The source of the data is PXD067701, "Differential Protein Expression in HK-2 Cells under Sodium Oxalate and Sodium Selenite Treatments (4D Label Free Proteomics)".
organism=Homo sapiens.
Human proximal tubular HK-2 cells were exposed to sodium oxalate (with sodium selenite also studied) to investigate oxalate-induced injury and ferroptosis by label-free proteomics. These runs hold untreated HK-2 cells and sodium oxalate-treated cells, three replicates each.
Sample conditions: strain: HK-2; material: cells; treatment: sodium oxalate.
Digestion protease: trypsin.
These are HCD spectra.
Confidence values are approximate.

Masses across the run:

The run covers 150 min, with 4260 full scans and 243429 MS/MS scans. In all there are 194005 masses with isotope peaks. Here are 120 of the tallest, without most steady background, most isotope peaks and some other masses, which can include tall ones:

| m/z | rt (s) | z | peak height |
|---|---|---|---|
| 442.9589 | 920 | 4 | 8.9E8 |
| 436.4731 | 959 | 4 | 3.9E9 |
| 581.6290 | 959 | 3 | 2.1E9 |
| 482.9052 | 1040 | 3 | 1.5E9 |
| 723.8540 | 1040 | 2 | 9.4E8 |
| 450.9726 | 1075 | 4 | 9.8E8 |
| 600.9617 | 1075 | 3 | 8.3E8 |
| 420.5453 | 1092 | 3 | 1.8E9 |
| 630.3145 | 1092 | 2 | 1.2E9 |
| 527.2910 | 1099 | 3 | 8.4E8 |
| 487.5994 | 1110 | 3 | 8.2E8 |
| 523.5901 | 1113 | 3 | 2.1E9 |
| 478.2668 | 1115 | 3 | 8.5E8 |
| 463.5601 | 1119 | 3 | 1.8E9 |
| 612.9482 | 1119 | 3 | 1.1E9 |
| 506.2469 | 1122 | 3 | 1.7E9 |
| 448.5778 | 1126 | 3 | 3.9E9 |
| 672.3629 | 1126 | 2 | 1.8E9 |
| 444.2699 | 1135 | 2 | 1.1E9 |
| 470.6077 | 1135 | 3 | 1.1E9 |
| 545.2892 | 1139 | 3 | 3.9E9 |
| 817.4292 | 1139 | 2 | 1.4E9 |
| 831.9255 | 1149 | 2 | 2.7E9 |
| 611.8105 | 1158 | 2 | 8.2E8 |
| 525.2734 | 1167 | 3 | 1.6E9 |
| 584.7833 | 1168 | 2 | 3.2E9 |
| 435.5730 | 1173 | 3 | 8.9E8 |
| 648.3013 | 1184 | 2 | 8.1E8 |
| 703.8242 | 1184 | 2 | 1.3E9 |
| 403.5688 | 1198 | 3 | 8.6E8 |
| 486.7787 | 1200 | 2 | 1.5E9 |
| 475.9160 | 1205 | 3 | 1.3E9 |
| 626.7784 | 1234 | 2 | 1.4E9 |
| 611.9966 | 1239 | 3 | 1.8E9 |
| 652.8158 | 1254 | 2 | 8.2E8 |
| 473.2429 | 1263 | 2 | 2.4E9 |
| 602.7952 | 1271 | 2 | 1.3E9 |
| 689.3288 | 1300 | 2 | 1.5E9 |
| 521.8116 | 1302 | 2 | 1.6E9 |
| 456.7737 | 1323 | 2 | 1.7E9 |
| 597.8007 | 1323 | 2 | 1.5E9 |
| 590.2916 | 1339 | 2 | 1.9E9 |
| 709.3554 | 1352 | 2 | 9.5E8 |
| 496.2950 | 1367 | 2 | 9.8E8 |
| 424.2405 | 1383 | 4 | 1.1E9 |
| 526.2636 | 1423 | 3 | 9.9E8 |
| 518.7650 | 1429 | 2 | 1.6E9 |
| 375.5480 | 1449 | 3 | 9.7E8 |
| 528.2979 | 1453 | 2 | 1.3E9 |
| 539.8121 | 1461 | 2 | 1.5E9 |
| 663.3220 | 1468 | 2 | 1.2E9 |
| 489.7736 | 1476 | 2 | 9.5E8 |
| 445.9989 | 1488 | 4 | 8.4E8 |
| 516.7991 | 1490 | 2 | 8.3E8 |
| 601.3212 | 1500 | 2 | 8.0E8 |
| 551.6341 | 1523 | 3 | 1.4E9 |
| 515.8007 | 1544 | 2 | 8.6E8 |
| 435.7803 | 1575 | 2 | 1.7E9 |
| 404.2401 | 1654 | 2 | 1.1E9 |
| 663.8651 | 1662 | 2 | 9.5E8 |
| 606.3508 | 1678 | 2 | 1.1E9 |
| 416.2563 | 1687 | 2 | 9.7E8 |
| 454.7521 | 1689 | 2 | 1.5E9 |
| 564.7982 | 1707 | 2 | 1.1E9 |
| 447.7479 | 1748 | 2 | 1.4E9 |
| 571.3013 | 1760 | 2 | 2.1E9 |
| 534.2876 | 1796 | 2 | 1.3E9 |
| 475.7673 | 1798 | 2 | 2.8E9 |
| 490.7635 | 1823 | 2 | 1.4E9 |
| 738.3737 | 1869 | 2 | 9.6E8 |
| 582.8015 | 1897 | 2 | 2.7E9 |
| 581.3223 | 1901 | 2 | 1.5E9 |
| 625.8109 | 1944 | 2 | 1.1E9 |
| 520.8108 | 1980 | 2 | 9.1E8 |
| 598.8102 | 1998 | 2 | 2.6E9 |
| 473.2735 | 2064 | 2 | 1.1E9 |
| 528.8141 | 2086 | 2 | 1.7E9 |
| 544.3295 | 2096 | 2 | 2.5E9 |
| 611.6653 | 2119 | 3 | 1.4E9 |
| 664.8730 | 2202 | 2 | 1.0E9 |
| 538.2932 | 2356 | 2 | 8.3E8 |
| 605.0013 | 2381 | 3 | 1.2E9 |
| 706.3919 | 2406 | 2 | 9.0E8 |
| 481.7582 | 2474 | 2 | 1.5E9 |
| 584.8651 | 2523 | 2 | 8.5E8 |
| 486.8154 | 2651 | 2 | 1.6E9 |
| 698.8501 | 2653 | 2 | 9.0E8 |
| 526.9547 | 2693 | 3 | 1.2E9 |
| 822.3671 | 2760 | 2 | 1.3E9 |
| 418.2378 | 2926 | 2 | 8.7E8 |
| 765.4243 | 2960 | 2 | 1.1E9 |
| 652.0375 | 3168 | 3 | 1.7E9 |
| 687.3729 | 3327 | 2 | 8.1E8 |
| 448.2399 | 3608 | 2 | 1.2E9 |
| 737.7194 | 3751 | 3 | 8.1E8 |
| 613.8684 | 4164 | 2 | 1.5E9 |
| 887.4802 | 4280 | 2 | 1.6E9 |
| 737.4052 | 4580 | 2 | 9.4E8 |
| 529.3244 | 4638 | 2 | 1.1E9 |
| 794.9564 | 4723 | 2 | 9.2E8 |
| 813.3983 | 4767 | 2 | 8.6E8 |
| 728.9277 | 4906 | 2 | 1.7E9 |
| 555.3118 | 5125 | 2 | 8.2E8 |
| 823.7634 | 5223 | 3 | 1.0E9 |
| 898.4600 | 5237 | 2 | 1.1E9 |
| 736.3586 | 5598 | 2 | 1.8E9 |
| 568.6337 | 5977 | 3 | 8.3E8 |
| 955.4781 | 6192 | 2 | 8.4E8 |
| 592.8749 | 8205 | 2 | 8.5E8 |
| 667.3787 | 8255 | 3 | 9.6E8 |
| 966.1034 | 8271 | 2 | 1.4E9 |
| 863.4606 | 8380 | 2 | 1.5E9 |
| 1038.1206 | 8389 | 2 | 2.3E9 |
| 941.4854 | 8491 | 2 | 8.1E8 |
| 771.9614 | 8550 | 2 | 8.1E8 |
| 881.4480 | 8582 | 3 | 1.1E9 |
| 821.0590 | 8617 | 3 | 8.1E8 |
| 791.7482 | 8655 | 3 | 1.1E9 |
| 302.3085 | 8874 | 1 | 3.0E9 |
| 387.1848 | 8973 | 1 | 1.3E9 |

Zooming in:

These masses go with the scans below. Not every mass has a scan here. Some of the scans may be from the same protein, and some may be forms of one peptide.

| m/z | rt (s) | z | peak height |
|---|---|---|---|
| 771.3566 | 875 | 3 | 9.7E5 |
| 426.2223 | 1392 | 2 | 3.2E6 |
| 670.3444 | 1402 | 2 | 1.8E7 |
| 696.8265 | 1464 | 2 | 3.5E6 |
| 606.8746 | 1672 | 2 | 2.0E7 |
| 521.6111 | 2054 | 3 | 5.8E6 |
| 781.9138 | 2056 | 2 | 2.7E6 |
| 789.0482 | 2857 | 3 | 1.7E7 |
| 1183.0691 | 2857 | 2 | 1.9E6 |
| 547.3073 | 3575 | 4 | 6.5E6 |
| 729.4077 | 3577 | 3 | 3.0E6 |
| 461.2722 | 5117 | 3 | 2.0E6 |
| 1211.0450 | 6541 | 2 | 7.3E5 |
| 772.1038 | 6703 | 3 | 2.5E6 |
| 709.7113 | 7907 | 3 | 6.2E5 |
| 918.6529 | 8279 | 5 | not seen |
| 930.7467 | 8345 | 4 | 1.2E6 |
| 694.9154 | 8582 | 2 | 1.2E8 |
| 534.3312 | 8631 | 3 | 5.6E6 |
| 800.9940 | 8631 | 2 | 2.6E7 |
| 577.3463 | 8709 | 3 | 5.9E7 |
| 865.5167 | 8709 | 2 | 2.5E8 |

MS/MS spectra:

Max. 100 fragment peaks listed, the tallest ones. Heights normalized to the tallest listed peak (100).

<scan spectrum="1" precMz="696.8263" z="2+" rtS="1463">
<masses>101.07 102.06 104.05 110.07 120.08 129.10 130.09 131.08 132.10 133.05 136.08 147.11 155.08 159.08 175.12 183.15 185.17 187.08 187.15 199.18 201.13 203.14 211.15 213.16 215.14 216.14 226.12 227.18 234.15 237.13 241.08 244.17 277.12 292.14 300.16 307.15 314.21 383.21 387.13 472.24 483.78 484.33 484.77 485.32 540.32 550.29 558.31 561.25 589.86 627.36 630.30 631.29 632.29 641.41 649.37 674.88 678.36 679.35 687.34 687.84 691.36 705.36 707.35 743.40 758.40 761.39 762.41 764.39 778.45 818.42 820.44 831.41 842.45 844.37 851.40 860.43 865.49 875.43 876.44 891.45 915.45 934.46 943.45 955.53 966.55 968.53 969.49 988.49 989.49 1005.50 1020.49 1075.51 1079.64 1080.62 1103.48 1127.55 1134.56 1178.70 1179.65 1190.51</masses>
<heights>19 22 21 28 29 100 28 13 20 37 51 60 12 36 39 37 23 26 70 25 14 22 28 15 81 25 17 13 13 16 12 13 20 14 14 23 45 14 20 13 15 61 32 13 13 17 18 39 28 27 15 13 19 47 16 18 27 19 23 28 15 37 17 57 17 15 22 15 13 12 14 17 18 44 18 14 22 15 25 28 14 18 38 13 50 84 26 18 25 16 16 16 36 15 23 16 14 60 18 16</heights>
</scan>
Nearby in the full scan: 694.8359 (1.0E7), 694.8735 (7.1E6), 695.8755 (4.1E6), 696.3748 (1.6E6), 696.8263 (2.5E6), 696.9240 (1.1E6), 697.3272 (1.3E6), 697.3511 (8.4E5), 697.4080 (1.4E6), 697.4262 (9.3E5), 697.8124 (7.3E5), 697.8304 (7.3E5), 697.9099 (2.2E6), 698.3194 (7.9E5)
Top candidate: GEMSRPGEVC(cam)SAL
Probability correct: 90%
Protein: Prosaposin (PSAP, P07602)
Explained peaks: 102.06 Imm-E; 104.05 Imm-M; 132.10 y1; 133.05 Imm-C(cam); 187.08 b2; 203.14 y2; 561.25 b5; 631.29 b12^2; 844.37 b8; 915.45 a9; 943.45 b9; 1103.48 b10; 1190.51 b11

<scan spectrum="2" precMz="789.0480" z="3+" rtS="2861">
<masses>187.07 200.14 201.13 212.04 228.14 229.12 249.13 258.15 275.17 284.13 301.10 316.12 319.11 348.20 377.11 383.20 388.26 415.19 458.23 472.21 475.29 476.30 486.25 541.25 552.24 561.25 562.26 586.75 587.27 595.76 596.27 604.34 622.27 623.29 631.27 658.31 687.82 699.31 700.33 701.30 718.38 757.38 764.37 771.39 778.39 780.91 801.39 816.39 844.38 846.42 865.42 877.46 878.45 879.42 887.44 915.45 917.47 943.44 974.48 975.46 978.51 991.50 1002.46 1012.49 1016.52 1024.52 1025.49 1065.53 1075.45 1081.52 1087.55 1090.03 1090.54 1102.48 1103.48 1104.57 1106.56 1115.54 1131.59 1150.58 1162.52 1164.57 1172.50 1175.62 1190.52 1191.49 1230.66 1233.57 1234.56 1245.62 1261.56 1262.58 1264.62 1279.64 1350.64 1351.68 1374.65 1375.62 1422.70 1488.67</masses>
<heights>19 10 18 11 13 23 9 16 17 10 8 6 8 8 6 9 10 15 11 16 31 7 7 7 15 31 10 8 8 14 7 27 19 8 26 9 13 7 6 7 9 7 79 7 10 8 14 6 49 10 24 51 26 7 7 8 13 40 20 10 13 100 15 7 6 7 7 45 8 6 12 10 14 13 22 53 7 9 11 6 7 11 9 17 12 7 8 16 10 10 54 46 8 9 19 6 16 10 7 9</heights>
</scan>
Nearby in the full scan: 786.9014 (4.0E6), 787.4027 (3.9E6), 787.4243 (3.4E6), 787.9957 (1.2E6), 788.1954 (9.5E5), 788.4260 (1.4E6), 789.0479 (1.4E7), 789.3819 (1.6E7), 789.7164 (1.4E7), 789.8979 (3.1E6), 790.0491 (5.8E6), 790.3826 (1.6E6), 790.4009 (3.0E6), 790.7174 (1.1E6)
Relative to scan 1, this peptide measures about 972.48 Da heavier. Shared peaks include scan 1's b2, b5, b8, b9, b10, b11 and b12^2. Shifted by that mass: that scan's y1 to 1104.57 (y9 here), y2 to 1175.62 (y10 here).
Top candidate: GEMSRPGEVC(cam)SALNLC(cam)ESLQK
Probability correct: 99%
Protein: Prosaposin (PSAP, P07602)
Explained peaks: 187.07 b2; 200.14 internal LN-CO; 201.13 internal SL; 228.14 internal LN; 258.15 y2-NH3; 275.17 y2; 284.13 internal PGE; 301.10 internal C(cam)SA-H2O; 319.11 internal C(cam)SA; 377.11 internal C(cam)ES; 383.20 internal PGEV; 388.26 y3; 458.23 internal ESLQ; 475.29 y4; 552.24 b10^2; 561.25 b5; 586.75 b11-H2O^2; 595.76 b11^2; 604.34 y5; 622.27 b12-H2O^2; 631.27 b12^2; 658.31 b6; 687.82 b13^2; 764.37 y6; 844.38 b8; 877.46 y7; 915.45 a9; 943.44 b9; 974.48 y8-NH3; 991.50 y8; 1024.52 y18^2; 1081.52 y19-NH3^2; 1087.55 y9-NH3; 1090.03 y19^2; 1090.54 y19^2 M+1; 1103.48 b10; 1104.57 y9; 1162.52 a11; 1172.50 b11-H2O; 1175.62 y10; 1190.52 b11; 1245.62 y11-NH3; 1261.56 b12; 1422.70 y12; 1488.67 b14
Apparently also in the isolation window: VEADVSLSSMQGDLK, 2+, precursor 789.90. Ions: 229.12 b2; 415.19 b4; 778.39 y7; 865.42 y8; 978.51 y9

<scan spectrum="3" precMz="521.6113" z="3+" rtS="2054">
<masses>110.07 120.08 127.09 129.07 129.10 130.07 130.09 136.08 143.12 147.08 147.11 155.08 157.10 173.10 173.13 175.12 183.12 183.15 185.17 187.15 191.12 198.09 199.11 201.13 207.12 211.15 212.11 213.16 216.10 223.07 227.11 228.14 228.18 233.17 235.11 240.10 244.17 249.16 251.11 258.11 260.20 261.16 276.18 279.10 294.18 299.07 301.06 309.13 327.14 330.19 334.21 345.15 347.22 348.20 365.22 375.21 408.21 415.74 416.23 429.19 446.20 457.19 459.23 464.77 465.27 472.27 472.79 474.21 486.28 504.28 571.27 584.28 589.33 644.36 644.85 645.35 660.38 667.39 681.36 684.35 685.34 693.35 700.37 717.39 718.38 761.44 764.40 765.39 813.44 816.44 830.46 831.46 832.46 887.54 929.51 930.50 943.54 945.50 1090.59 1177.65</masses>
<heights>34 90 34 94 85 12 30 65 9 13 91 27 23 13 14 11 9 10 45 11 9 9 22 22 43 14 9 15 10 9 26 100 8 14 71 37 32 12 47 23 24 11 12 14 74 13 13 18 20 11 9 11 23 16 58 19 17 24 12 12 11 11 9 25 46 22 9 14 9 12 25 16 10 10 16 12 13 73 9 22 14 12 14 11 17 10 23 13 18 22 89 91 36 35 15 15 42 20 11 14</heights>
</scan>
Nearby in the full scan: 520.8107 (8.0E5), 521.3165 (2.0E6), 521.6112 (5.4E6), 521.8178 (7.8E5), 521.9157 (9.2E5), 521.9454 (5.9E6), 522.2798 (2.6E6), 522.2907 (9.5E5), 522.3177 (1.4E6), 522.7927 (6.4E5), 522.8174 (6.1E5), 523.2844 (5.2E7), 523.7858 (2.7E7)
Top candidate: GAEQSFLYGNHVLK
Probability correct: 99%
Protein: 60S ribosome subunit biogenesis protein NIP7 homolog (NIP7, Q9Y221)
Explained peaks: 110.07 Imm-H; 120.08 Imm-F; 129.07 b2; 129.10 y1-H2O; 130.09 y1-NH3; 136.08 Imm-Y; 147.11 y1; 240.10 b3-H2O; 258.11 b3; 260.20 y2; 309.13 internal GNH; 334.21 y6^2; 415.74 y7^2; 472.27 y8^2; 589.33 y10^2; 644.36 y11-H2O^2; 644.85 y11-NH3^2; 667.39 y6; 813.44 y7-NH3; 830.46 y7; 831.46 y7 M+1; 943.54 y8; 1090.59 y9; 1177.65 y10

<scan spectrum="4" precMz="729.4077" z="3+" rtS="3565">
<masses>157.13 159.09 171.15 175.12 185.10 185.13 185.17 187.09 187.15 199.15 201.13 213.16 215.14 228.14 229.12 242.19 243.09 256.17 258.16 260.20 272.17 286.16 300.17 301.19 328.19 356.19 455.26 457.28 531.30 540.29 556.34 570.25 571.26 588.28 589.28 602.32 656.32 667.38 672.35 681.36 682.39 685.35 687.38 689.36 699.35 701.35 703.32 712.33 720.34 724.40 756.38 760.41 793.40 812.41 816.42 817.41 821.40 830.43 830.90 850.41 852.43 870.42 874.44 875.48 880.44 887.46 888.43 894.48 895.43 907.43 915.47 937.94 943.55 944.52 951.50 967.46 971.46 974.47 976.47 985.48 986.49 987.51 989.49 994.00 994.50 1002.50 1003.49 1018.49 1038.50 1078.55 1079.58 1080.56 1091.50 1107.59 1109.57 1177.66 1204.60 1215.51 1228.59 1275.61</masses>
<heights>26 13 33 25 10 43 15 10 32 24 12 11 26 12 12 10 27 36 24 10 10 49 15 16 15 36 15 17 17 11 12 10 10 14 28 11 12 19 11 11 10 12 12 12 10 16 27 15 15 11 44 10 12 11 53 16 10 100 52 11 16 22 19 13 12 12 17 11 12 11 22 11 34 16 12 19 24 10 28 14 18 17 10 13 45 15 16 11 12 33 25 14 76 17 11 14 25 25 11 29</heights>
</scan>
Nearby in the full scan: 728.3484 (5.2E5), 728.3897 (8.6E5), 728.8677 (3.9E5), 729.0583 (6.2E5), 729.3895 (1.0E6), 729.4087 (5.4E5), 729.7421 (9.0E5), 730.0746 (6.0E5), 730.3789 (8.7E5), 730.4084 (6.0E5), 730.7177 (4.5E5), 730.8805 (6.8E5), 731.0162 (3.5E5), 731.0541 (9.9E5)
Against scan 3, the neutral mass is about 623.39 Da heavier. Shared peaks include scan 3's y2, y6, y8 and y10.
Top candidate: VWIKPGAEQSFLYGNHVLK
Probability correct: 90%
Protein: 60S ribosome subunit biogenesis protein NIP7 homolog (NIP7, Q9Y221)
Explained peaks: 159.09 Imm-W; 258.16 a2; 260.20 y2; 286.16 b2; 540.29 b10-NH3^2; 667.38 y6; 760.41 b13^2; 830.43 y15^2; 894.48 y16^2; 943.55 y8; 1078.55 b10-H2O; 1079.58 b10-NH3; 1177.66 y10

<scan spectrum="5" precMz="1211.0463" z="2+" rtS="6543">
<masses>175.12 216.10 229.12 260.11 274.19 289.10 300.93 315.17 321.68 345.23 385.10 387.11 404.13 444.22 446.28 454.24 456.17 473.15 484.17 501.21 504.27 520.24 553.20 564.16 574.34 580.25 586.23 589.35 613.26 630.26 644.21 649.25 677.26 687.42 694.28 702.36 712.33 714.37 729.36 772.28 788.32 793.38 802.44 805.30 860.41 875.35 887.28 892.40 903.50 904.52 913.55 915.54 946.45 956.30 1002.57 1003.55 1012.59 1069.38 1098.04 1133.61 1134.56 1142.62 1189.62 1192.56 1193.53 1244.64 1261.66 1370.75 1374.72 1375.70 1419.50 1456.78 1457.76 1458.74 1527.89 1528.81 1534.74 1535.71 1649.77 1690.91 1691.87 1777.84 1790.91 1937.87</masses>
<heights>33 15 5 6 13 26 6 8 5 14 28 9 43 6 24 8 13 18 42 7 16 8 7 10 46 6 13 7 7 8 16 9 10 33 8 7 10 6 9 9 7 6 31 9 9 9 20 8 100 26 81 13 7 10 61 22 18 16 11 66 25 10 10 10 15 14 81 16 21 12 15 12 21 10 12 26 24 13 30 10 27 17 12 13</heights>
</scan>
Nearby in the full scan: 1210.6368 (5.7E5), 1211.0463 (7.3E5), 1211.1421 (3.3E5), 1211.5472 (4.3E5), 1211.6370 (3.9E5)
Top candidate: DN(-nh3)GDVC(cam)QDC(cam)IQMVTDIQTAVR
Probability correct: 70%
Protein: Prosaposin (PSAP, P07602), if the peptide is right
Explained peaks: 175.12 y1; 229.12 internal DI; 260.11 internal VC(cam); 274.19 y2; 289.10 internal C(cam)Q; 345.23 y3; 385.10 b4; 404.13 internal C(cam)QD; 446.28 y4; 456.17 a5; 484.17 b5; 564.16 internal C(cam)QDC(cam); 574.34 y5; 644.21 b6; 687.42 y6; 802.44 y7; 887.28 b8; 903.50 y8; 1002.57 y9; 1133.61 y10; 1244.64 y11-NH3; 1261.66 y11; 1374.72 y12; 1419.50 b12; 1534.74 y13; 1649.77 y14; 1777.84 y15; 1937.87 y16

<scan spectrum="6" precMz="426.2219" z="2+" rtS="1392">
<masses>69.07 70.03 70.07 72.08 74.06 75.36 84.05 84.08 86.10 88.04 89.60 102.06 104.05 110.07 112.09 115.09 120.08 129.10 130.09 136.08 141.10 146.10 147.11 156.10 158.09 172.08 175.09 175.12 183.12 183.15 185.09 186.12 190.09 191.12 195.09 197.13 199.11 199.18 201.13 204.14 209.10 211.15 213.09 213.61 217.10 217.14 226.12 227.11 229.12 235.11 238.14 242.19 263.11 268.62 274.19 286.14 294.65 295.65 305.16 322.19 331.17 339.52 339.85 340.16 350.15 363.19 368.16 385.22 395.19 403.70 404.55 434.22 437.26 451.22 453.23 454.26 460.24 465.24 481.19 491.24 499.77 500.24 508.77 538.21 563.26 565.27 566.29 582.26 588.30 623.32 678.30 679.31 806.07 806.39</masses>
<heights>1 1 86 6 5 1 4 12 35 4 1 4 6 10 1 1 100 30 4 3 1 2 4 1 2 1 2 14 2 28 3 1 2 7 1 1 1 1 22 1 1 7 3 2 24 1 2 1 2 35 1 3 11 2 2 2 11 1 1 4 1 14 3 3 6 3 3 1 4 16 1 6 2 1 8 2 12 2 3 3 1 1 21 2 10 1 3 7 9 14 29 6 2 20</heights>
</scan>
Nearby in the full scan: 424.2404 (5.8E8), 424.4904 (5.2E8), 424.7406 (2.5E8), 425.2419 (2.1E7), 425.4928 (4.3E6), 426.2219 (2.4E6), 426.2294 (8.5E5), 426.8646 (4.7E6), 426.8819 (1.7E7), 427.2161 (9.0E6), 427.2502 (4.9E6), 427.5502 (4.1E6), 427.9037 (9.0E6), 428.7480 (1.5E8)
Top candidate: DIGEYVR
Probability correct: 60%
Protein: 60S ribosome subunit biogenesis protein NIP7 homolog (NIP7, Q9Y221), if the peptide is right
Explained peaks: 72.08 Imm-V; 84.05 Imm-E-H2O; 86.10 Imm-L/I; 88.04 a1; 102.06 Imm-E; 112.09 Imm-R-NH3; 136.08 Imm-Y; 158.09 y1-NH3; 175.12 y1; 201.13 a2; 229.12 b2; 274.19 y2; 286.14 b3; 437.26 y3; 623.32 y5

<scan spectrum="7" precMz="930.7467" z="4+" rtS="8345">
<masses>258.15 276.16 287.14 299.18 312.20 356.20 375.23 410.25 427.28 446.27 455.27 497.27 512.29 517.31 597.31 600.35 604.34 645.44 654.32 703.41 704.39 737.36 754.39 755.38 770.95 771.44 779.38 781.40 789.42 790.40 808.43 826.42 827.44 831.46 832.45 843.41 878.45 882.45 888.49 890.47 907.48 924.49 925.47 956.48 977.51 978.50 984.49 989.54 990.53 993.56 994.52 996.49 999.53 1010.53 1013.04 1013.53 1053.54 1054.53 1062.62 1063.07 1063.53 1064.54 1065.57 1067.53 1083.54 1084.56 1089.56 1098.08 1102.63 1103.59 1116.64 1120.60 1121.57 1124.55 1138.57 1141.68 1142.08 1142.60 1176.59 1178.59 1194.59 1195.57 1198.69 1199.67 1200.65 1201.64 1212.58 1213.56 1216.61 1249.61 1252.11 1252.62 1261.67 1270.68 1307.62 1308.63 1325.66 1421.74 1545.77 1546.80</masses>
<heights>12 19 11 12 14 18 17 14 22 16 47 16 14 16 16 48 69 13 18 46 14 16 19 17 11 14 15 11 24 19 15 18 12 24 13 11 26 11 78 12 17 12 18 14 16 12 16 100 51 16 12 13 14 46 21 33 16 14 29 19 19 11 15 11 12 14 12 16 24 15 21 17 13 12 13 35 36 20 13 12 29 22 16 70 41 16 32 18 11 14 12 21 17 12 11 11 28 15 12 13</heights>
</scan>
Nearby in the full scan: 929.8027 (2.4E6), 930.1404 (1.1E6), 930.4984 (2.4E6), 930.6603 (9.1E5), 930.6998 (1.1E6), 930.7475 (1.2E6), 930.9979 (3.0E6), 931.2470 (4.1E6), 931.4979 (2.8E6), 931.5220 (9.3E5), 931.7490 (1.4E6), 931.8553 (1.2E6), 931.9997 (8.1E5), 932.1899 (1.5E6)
Top candidate: GLQGVGPGSNDETLLSAVASALHTSSAPITGQVSAAVEK
Probability correct: 99%
Protein: Methyl-CpG-binding domain protein 2 (MBD2, Q9UBB5)
Explained peaks: 258.15 y2-H2O; 276.16 y2; 287.14 internal TGQ; 299.18 b3; 312.20 internal PIT; 356.20 b4; 375.23 y3; 446.27 y4; 455.27 b5; 512.29 b6; 517.31 y5; 600.35 y12^2; 604.34 y6; 703.41 y7; 831.46 y8; 888.49 y9; 925.47 y19-NH3^2; 977.51 y20^2; 989.54 y10; 1013.04 y21^2; 1089.56 y23-NH3^2; 1098.08 y23^2; 1102.63 y11; 1138.57 b24^2; 1199.67 y12; 1212.58 b13; 1216.61 b26-H2O^2; 1252.11 b27-H2O^2; 1252.62 b27-NH3^2; 1270.68 y13; 1307.62 b14-H2O; 1308.63 b14-NH3; 1325.66 b14

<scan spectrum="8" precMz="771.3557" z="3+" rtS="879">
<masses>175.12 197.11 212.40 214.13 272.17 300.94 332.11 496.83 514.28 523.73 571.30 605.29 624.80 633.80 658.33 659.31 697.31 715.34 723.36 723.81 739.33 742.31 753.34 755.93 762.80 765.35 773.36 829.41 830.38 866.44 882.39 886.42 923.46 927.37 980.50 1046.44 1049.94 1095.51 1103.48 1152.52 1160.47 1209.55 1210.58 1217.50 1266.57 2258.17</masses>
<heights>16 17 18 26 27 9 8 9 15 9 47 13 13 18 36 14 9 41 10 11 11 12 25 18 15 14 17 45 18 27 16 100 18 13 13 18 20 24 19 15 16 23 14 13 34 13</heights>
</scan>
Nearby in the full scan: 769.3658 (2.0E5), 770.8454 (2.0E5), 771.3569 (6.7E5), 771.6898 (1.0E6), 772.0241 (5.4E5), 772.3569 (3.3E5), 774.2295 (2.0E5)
Top candidate: GRPPSGGSGLGGDGGGC(cam)GGGGSGGGGAPR
Probability correct: 99%
Protein: Methyl-CpG-binding domain protein 2 (MBD2, Q9UBB5)
Explained peaks: 175.12 y1; 197.11 b2-NH3; 214.13 b2; 272.17 y2; 514.28 y6; 523.73 y13^2; 571.30 y7; 605.29 b15^2; 624.80 b16-H2O^2; 633.80 b16^2; 658.33 y8; 715.34 y9; 723.81 y19^2; 742.31 b18^2; 765.35 precursor-H2O^3; 829.41 y11; 866.44 b10; 886.42 y12; 923.46 b11; 980.50 b12; 1046.44 y13; 1049.94 y27^2; 1095.51 b13; 1103.48 y14; 1152.52 b14; 1160.47 y15; 1209.55 b15; 1217.50 y16; 1266.57 b16

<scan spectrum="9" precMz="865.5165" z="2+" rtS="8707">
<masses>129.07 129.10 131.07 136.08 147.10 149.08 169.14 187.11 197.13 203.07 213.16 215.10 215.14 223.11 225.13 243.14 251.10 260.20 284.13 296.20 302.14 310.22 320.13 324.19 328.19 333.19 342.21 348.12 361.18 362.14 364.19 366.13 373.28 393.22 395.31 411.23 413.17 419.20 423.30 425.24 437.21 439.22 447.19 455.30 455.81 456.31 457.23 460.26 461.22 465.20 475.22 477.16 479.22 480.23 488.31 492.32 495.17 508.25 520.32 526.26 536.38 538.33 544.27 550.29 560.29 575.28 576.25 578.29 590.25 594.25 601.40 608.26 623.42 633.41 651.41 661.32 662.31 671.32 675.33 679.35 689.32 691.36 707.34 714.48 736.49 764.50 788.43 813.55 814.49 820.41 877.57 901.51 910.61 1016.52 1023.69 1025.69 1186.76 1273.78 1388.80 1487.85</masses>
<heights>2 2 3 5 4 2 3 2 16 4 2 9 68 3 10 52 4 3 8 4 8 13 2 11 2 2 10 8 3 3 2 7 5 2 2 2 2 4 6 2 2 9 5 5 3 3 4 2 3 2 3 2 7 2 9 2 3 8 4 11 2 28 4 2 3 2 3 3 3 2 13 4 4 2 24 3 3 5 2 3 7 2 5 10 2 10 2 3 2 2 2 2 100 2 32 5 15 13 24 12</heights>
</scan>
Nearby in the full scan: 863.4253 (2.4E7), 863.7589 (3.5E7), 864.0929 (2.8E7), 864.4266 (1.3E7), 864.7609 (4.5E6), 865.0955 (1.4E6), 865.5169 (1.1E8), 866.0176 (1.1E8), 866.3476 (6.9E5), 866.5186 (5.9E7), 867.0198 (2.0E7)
Top candidate: EIVDSYLPVILDIIK
Probability correct: 99%
Protein: Prosaposin (PSAP, P07602)
Explained peaks: 129.10 y1-H2O; 136.08 Imm-Y; 169.14 internal PV-CO; 187.11 internal VD-CO; 197.13 internal PV; 203.07 internal DS; 213.16 internal IV; 215.10 internal VD; 215.14 a2; 225.13 b2-H2O; 243.14 b2; 251.10 internal SY; 260.20 y2; 284.13 internal VDS-H2O; 302.14 internal VDS; 310.22 internal LPV; 324.19 b3-H2O; 328.19 internal IVD; 342.21 b3; 348.12 internal DSY-H2O; 364.19 internal SYL; 366.13 internal DSY; 373.28 y3; 423.30 internal LPVI; 439.22 b4-H2O; 455.81 y8^2; 457.23 b4; 465.20 internal VDSY; 479.22 internal DSYL; 488.31 y4; 526.26 b5-H2O; 538.33 internal PVILD; 544.27 b5; 601.40 y5; 651.41 internal PVILDI; 689.32 b6-H2O; 707.34 b6; 714.48 y6; 813.55 y7; 820.41 b7; 910.61 y8; 1016.52 b9; 1023.69 y9; 1186.76 y10; 1273.78 y11; 1388.80 y12; 1487.85 y13

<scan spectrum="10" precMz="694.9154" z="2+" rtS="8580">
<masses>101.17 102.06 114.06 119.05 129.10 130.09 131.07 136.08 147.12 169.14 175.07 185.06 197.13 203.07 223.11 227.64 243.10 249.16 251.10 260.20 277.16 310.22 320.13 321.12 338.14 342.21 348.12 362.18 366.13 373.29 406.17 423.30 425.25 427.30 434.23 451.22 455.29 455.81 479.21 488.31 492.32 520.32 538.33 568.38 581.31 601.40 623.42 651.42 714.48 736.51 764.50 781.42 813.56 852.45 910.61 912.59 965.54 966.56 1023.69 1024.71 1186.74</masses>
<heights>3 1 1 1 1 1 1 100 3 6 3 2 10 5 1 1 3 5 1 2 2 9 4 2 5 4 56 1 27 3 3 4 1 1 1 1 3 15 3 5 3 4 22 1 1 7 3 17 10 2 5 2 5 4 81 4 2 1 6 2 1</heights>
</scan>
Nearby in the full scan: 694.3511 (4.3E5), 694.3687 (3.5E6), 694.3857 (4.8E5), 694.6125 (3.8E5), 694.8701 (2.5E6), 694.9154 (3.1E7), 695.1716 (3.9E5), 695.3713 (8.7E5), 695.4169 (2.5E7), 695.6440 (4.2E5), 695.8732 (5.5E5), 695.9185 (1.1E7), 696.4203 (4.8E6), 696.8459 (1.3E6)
Relative to scan 9, this peptide measures about 341.20 Da lighter. Recurring here: that scan's y4, y5, y6, y7, y8, y8^2, y9 and y10. Shifted by that mass: that scan's b5 to 203.07 (b2 here), b6 to 366.13 (b3 here), b7 to 479.21 (b4 here).
Top candidate: DSYLPVILDIIK
Probability correct: 99%
Protein: Prosaposin (PSAP, P07602)
Explained peaks: 129.10 y1-H2O; 130.09 y1-NH3; 136.08 Imm-Y; 147.12 y1; 169.14 internal PV-CO; 175.07 a2; 185.06 b2-H2O; 197.13 internal PV; 203.07 b2; 249.16 internal YL-CO; 251.10 internal SY; 260.20 y2; 277.16 internal YL; 310.22 internal LPV; 338.14 a3; 342.21 internal ILD; 348.12 b3-H2O; 366.13 b3; 373.29 y3; 451.22 a4; 455.29 internal ILDI; 455.81 y8^2; 479.21 b4; 488.31 y4; 538.33 internal PVILD; 601.40 y5; 651.42 internal PVILDI; 714.48 y6; 813.56 y7; 910.61 y8; 1023.69 y9; 1186.74 y10

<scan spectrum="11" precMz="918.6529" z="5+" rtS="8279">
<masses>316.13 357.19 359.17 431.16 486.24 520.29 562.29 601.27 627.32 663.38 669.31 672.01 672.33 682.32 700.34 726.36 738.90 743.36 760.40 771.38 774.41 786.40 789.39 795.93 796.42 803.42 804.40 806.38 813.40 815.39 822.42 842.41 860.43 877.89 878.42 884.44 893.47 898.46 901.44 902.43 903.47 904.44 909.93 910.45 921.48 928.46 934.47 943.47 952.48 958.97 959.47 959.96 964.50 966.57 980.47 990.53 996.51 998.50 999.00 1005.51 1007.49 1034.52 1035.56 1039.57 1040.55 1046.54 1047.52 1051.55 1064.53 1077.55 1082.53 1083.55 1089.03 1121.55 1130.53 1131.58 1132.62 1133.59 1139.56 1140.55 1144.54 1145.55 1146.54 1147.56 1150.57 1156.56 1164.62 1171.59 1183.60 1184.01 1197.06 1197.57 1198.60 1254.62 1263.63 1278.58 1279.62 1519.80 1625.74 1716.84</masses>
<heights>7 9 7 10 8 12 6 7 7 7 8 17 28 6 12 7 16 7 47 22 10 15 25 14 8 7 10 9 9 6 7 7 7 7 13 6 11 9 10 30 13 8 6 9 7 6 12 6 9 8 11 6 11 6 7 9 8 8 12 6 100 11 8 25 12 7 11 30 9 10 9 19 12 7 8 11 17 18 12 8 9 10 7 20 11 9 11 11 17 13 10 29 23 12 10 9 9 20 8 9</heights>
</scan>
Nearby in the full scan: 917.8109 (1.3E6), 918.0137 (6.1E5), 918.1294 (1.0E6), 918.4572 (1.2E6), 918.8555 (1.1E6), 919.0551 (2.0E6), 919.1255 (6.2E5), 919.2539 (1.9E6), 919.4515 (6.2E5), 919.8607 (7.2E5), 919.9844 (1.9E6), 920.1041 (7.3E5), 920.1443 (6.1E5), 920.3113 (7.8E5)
Top candidate: GLWEDVAPTLPDGHFDGILYDTYPLSEETWHTHQFNFIK
Probability correct: 90%
Protein: Guanidinoacetate N-methyltransferase (GAMT, Q14353)
Explained peaks: 357.19 b3; 486.24 b4; 601.27 b5; 672.01 y16^3; 682.32 b6-H2O; 700.34 b6; 726.36 y17^3; 771.38 b7; 902.43 y14^2; 958.97 y15^2; 959.47 y15^2 M+1; 998.50 y16-H2O^2; 999.00 y16-NH3^2; 1007.49 y16^2; 1034.52 y8; 1064.53 b10-H2O; 1082.53 b10; 1089.03 y17^2; 1130.53 y18-H2O^2; 1139.56 y18^2; 1147.56 b21-H2O^2; 1156.56 b21^2; 1171.59 y9; 1197.06 y19^2; 1278.58 y20^2; 1279.62 b23-H2O^2; 1716.84 y13

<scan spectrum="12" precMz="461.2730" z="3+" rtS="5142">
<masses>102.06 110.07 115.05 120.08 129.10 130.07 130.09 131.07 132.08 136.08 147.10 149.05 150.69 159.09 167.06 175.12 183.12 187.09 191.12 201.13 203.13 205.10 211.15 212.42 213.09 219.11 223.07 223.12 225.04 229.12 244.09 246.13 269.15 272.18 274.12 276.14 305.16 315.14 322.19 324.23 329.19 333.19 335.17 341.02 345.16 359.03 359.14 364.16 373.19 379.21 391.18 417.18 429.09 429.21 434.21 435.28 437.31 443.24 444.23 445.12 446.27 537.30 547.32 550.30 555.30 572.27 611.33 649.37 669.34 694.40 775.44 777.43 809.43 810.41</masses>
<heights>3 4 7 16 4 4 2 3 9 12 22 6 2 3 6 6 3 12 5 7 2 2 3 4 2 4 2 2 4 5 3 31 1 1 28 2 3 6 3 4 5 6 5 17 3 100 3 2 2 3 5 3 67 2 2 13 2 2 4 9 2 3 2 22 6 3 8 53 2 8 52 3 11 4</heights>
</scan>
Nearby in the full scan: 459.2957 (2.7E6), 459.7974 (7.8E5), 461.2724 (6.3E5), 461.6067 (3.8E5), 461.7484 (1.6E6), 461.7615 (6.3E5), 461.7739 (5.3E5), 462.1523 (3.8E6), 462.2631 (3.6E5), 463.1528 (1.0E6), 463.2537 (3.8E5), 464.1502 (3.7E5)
Top candidate: IPLLLYPQDGPR
Probability correct: 85%
Protein: Prosaposin (PSAP, P07602)
Explained peaks: 136.08 Imm-Y; 175.12 y1; 211.15 b2; 272.18 y2; 324.23 b3; 329.19 y3; 335.17 y6^2; 437.31 b4; 444.23 y4; 572.27 y5; 669.34 y6

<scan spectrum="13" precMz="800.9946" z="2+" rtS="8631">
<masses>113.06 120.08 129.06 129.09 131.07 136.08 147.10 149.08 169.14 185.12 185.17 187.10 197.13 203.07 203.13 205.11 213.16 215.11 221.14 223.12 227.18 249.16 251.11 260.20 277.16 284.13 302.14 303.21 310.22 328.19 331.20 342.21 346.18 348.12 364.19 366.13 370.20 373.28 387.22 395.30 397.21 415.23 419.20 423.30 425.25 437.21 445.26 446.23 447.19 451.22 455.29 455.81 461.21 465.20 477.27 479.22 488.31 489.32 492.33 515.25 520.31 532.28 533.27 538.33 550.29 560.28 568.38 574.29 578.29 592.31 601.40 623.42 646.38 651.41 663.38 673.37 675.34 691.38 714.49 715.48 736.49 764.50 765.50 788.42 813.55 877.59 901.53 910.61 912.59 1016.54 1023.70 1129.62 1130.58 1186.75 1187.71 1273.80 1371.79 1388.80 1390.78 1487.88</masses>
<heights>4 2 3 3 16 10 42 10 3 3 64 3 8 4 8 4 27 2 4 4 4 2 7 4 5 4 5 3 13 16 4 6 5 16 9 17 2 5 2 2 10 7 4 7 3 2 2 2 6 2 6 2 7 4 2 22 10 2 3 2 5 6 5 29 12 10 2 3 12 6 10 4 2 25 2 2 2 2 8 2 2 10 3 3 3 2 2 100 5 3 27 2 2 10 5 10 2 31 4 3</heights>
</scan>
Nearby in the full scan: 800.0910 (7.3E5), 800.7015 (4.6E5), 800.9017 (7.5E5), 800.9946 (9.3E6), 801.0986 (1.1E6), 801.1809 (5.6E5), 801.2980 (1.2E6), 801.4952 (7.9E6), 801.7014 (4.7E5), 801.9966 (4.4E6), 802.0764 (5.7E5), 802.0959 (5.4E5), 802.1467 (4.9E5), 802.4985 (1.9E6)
Relative to scan 9, the neutral mass is about 129.04 Da lighter. Recurring here: that scan's y7, y8, y8^2, y9, y10, y11, y12 and y13. Moved by the same mass: scan 9's b3 to 213.16 (b2 here), b4 to 328.19 (b3 here), b5 to 415.23 (b4 here), b6 to 578.29 (b5 here), b7 to 691.38 (b6 here).
Top candidate: IVDSYLPVILDIIK
Probability correct: 99%
Protein: Prosaposin (PSAP, P07602)
Explained peaks: 136.08 Imm-Y; 169.14 internal PV-CO; 185.17 a2; 197.13 internal PV; 203.07 internal DS; 213.16 b2; 215.11 internal VD; 227.18 internal IL; 251.11 internal SY; 260.20 y2; 284.13 internal VDS-H2O; 302.14 internal VDS; 310.22 internal LPV; 328.19 b3; 342.21 internal ILD; 346.18 internal SYL-H2O; 348.12 internal DSY-H2O; 364.19 internal SYL; 366.13 internal DSY; 373.28 y3; 397.21 b4-H2O; 415.23 b4; 423.30 internal LPVI; 455.29 internal ILDI; 455.81 y8^2; 465.20 internal VDSY; 479.22 internal DSYL; 488.31 y4; 538.33 internal PVILD; 550.29 a5; 560.28 b5-H2O; 578.29 b5; 601.40 y5; 651.41 internal PVILDI; 663.38 a6; 673.37 b6-H2O; 691.38 b6; 714.49 y6; 788.42 b7; 813.55 y7; 910.61 y8; 1023.70 y9; 1186.75 y10; 1273.80 y11; 1371.79 y12-NH3; 1388.80 y12; 1487.88 y13

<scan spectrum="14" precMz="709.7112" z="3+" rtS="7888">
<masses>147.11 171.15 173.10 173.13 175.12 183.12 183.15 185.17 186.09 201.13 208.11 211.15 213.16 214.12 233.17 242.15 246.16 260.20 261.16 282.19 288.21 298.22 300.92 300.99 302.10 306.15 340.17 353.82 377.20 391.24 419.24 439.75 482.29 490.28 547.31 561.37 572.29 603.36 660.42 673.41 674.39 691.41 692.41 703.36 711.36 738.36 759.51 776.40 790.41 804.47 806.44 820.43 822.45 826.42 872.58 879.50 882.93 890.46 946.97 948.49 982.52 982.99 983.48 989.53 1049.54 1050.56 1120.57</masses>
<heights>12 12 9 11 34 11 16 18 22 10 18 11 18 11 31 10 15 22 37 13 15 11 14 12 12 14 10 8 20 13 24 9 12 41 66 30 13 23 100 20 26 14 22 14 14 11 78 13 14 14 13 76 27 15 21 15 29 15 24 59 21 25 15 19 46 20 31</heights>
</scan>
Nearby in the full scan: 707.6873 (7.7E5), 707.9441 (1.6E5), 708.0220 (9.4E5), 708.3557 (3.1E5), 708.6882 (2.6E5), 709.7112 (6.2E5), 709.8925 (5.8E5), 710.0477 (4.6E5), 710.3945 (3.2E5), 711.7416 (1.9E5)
Top candidate: QPPLALAMGQATQC(cam)LGLMAR
Probability correct: 99%
Protein: Ran-binding protein 9 (RANBP9, Q96S59)
Explained peaks: 175.12 y1; 208.11 b2-H2O; 246.16 y2; 282.19 internal PLA; 306.15 b3-NH3; 377.20 y3; 419.24 b4-NH3; 547.31 y5; 603.36 b6-NH3; 673.41 b7-H2O; 674.39 b7-NH3; 691.41 b7; 820.43 y7; 948.49 y8; 989.53 b10-H2O; 1049.54 y9; 1120.57 y10

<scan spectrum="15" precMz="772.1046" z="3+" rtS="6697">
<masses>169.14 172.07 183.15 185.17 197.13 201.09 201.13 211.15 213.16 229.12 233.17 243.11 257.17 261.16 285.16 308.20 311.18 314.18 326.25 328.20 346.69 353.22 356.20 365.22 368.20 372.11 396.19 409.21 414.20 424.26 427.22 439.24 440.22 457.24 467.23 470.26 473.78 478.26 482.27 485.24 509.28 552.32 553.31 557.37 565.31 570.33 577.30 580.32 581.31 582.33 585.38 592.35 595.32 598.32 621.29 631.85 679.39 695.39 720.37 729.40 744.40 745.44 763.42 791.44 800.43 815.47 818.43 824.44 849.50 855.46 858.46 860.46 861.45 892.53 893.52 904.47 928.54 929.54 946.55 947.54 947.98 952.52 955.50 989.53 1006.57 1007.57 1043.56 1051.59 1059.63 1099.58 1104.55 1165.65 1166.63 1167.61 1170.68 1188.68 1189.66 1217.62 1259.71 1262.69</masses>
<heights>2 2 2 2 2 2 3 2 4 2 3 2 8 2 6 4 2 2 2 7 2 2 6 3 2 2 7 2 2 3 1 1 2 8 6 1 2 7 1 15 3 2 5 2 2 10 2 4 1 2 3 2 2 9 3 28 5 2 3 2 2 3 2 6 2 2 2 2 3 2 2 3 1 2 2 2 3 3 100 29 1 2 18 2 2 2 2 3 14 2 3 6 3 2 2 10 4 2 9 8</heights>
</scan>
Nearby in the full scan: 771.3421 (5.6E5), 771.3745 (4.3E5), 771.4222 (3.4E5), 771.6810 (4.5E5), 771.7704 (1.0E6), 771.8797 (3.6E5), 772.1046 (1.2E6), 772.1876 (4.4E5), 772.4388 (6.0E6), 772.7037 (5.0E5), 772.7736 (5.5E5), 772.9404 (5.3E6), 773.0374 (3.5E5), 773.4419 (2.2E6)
Top candidate: DLSQIAGALQKHKALEAEVHR
Probability correct: 45%
Alternative assignments: FIPLSEPAPVPPIPNEQQLAR via the M+1 peak - 30%
Protein: Spectrin beta chain, non-erythrocytic 5 (SPTBN5, Q9NRC6), if the peptide is right
Explained peaks for the first candidate: 201.13 a2; 427.22 y7^2; 595.32 y10^2; 631.85 b12^2; 815.47 y14^2; 952.52 b18^2; 1043.56 y19^2; 1189.66 y10; 1262.69 b12

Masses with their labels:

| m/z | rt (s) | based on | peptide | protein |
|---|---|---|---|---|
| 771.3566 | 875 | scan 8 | GRPPSGGSGLGGDGGGC(cam)GGGGSGGGGAPR | MBD2 |
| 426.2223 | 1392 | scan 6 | DIGEYVR (uncertain) | NIP7, if the peptide is right |
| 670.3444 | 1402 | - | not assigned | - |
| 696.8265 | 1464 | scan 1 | GEMSRPGEVC(cam)SAL | PSAP |
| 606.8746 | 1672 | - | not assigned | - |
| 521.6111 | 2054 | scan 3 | GAEQSFLYGNHVLK | NIP7 |
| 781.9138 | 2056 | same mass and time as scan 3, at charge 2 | GAEQSFLYGNHVLK | NIP7 |
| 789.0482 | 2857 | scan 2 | GEMSRPGEVC(cam)SALNLC(cam)ESLQK | PSAP |
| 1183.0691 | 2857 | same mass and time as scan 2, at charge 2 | GEMSRPGEVC(cam)SALNLC(cam)ESLQK | PSAP |
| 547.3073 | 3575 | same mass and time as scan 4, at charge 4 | VWIKPGAEQSFLYGNHVLK | NIP7 |
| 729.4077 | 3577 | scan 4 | VWIKPGAEQSFLYGNHVLK | NIP7 |
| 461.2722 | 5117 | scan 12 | IPLLLYPQDGPR | PSAP |
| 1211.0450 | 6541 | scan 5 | DN(-nh3)GDVC(cam)QDC(cam)IQMVTDIQTAVR (uncertain) | PSAP, if the peptide is right |
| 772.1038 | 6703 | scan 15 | DLSQIAGALQKHKALEAEVHR (only a guess) | SPTBN5, if the peptide is right |
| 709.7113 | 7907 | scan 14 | QPPLALAMGQATQC(cam)LGLMAR | RANBP9 |
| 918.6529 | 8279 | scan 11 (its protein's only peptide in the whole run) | GLWEDVAPTLPDGHFDGILYDTYPLSEETWHTHQFNFIK | GAMT (rests on one peptide) |
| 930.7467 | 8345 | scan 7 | GLQGVGPGSNDETLLSAVASALHTSSAPITGQVSAAVEK | MBD2 |
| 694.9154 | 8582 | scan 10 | DSYLPVILDIIK | PSAP |
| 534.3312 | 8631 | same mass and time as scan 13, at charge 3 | IVDSYLPVILDIIK | PSAP |
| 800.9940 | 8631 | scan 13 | IVDSYLPVILDIIK | PSAP |
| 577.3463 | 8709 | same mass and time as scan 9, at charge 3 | EIVDSYLPVILDIIK | PSAP |
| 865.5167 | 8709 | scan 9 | EIVDSYLPVILDIIK | PSAP |

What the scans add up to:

- Scans 1, 2, 9, 10, 12 and 13: 6 peptides of Prosaposin (PSAP, P07602). These scans cover residues 108-143 and 175-186 of its 524 residues. Scan 5 may belong here too.
- Scans 3 and 4: 2 peptides of 60S ribosome subunit biogenesis protein NIP7 homolog (NIP7, Q9Y221). These scans cover residues 97-115 of its 180 residues. Scan 6 may belong here too.
- Scans 7 and 8: 2 peptides of Methyl-CpG-binding domain protein 2 (MBD2, Q9UBB5). These scans cover residues 95-123 and 308-346 of its 411 residues.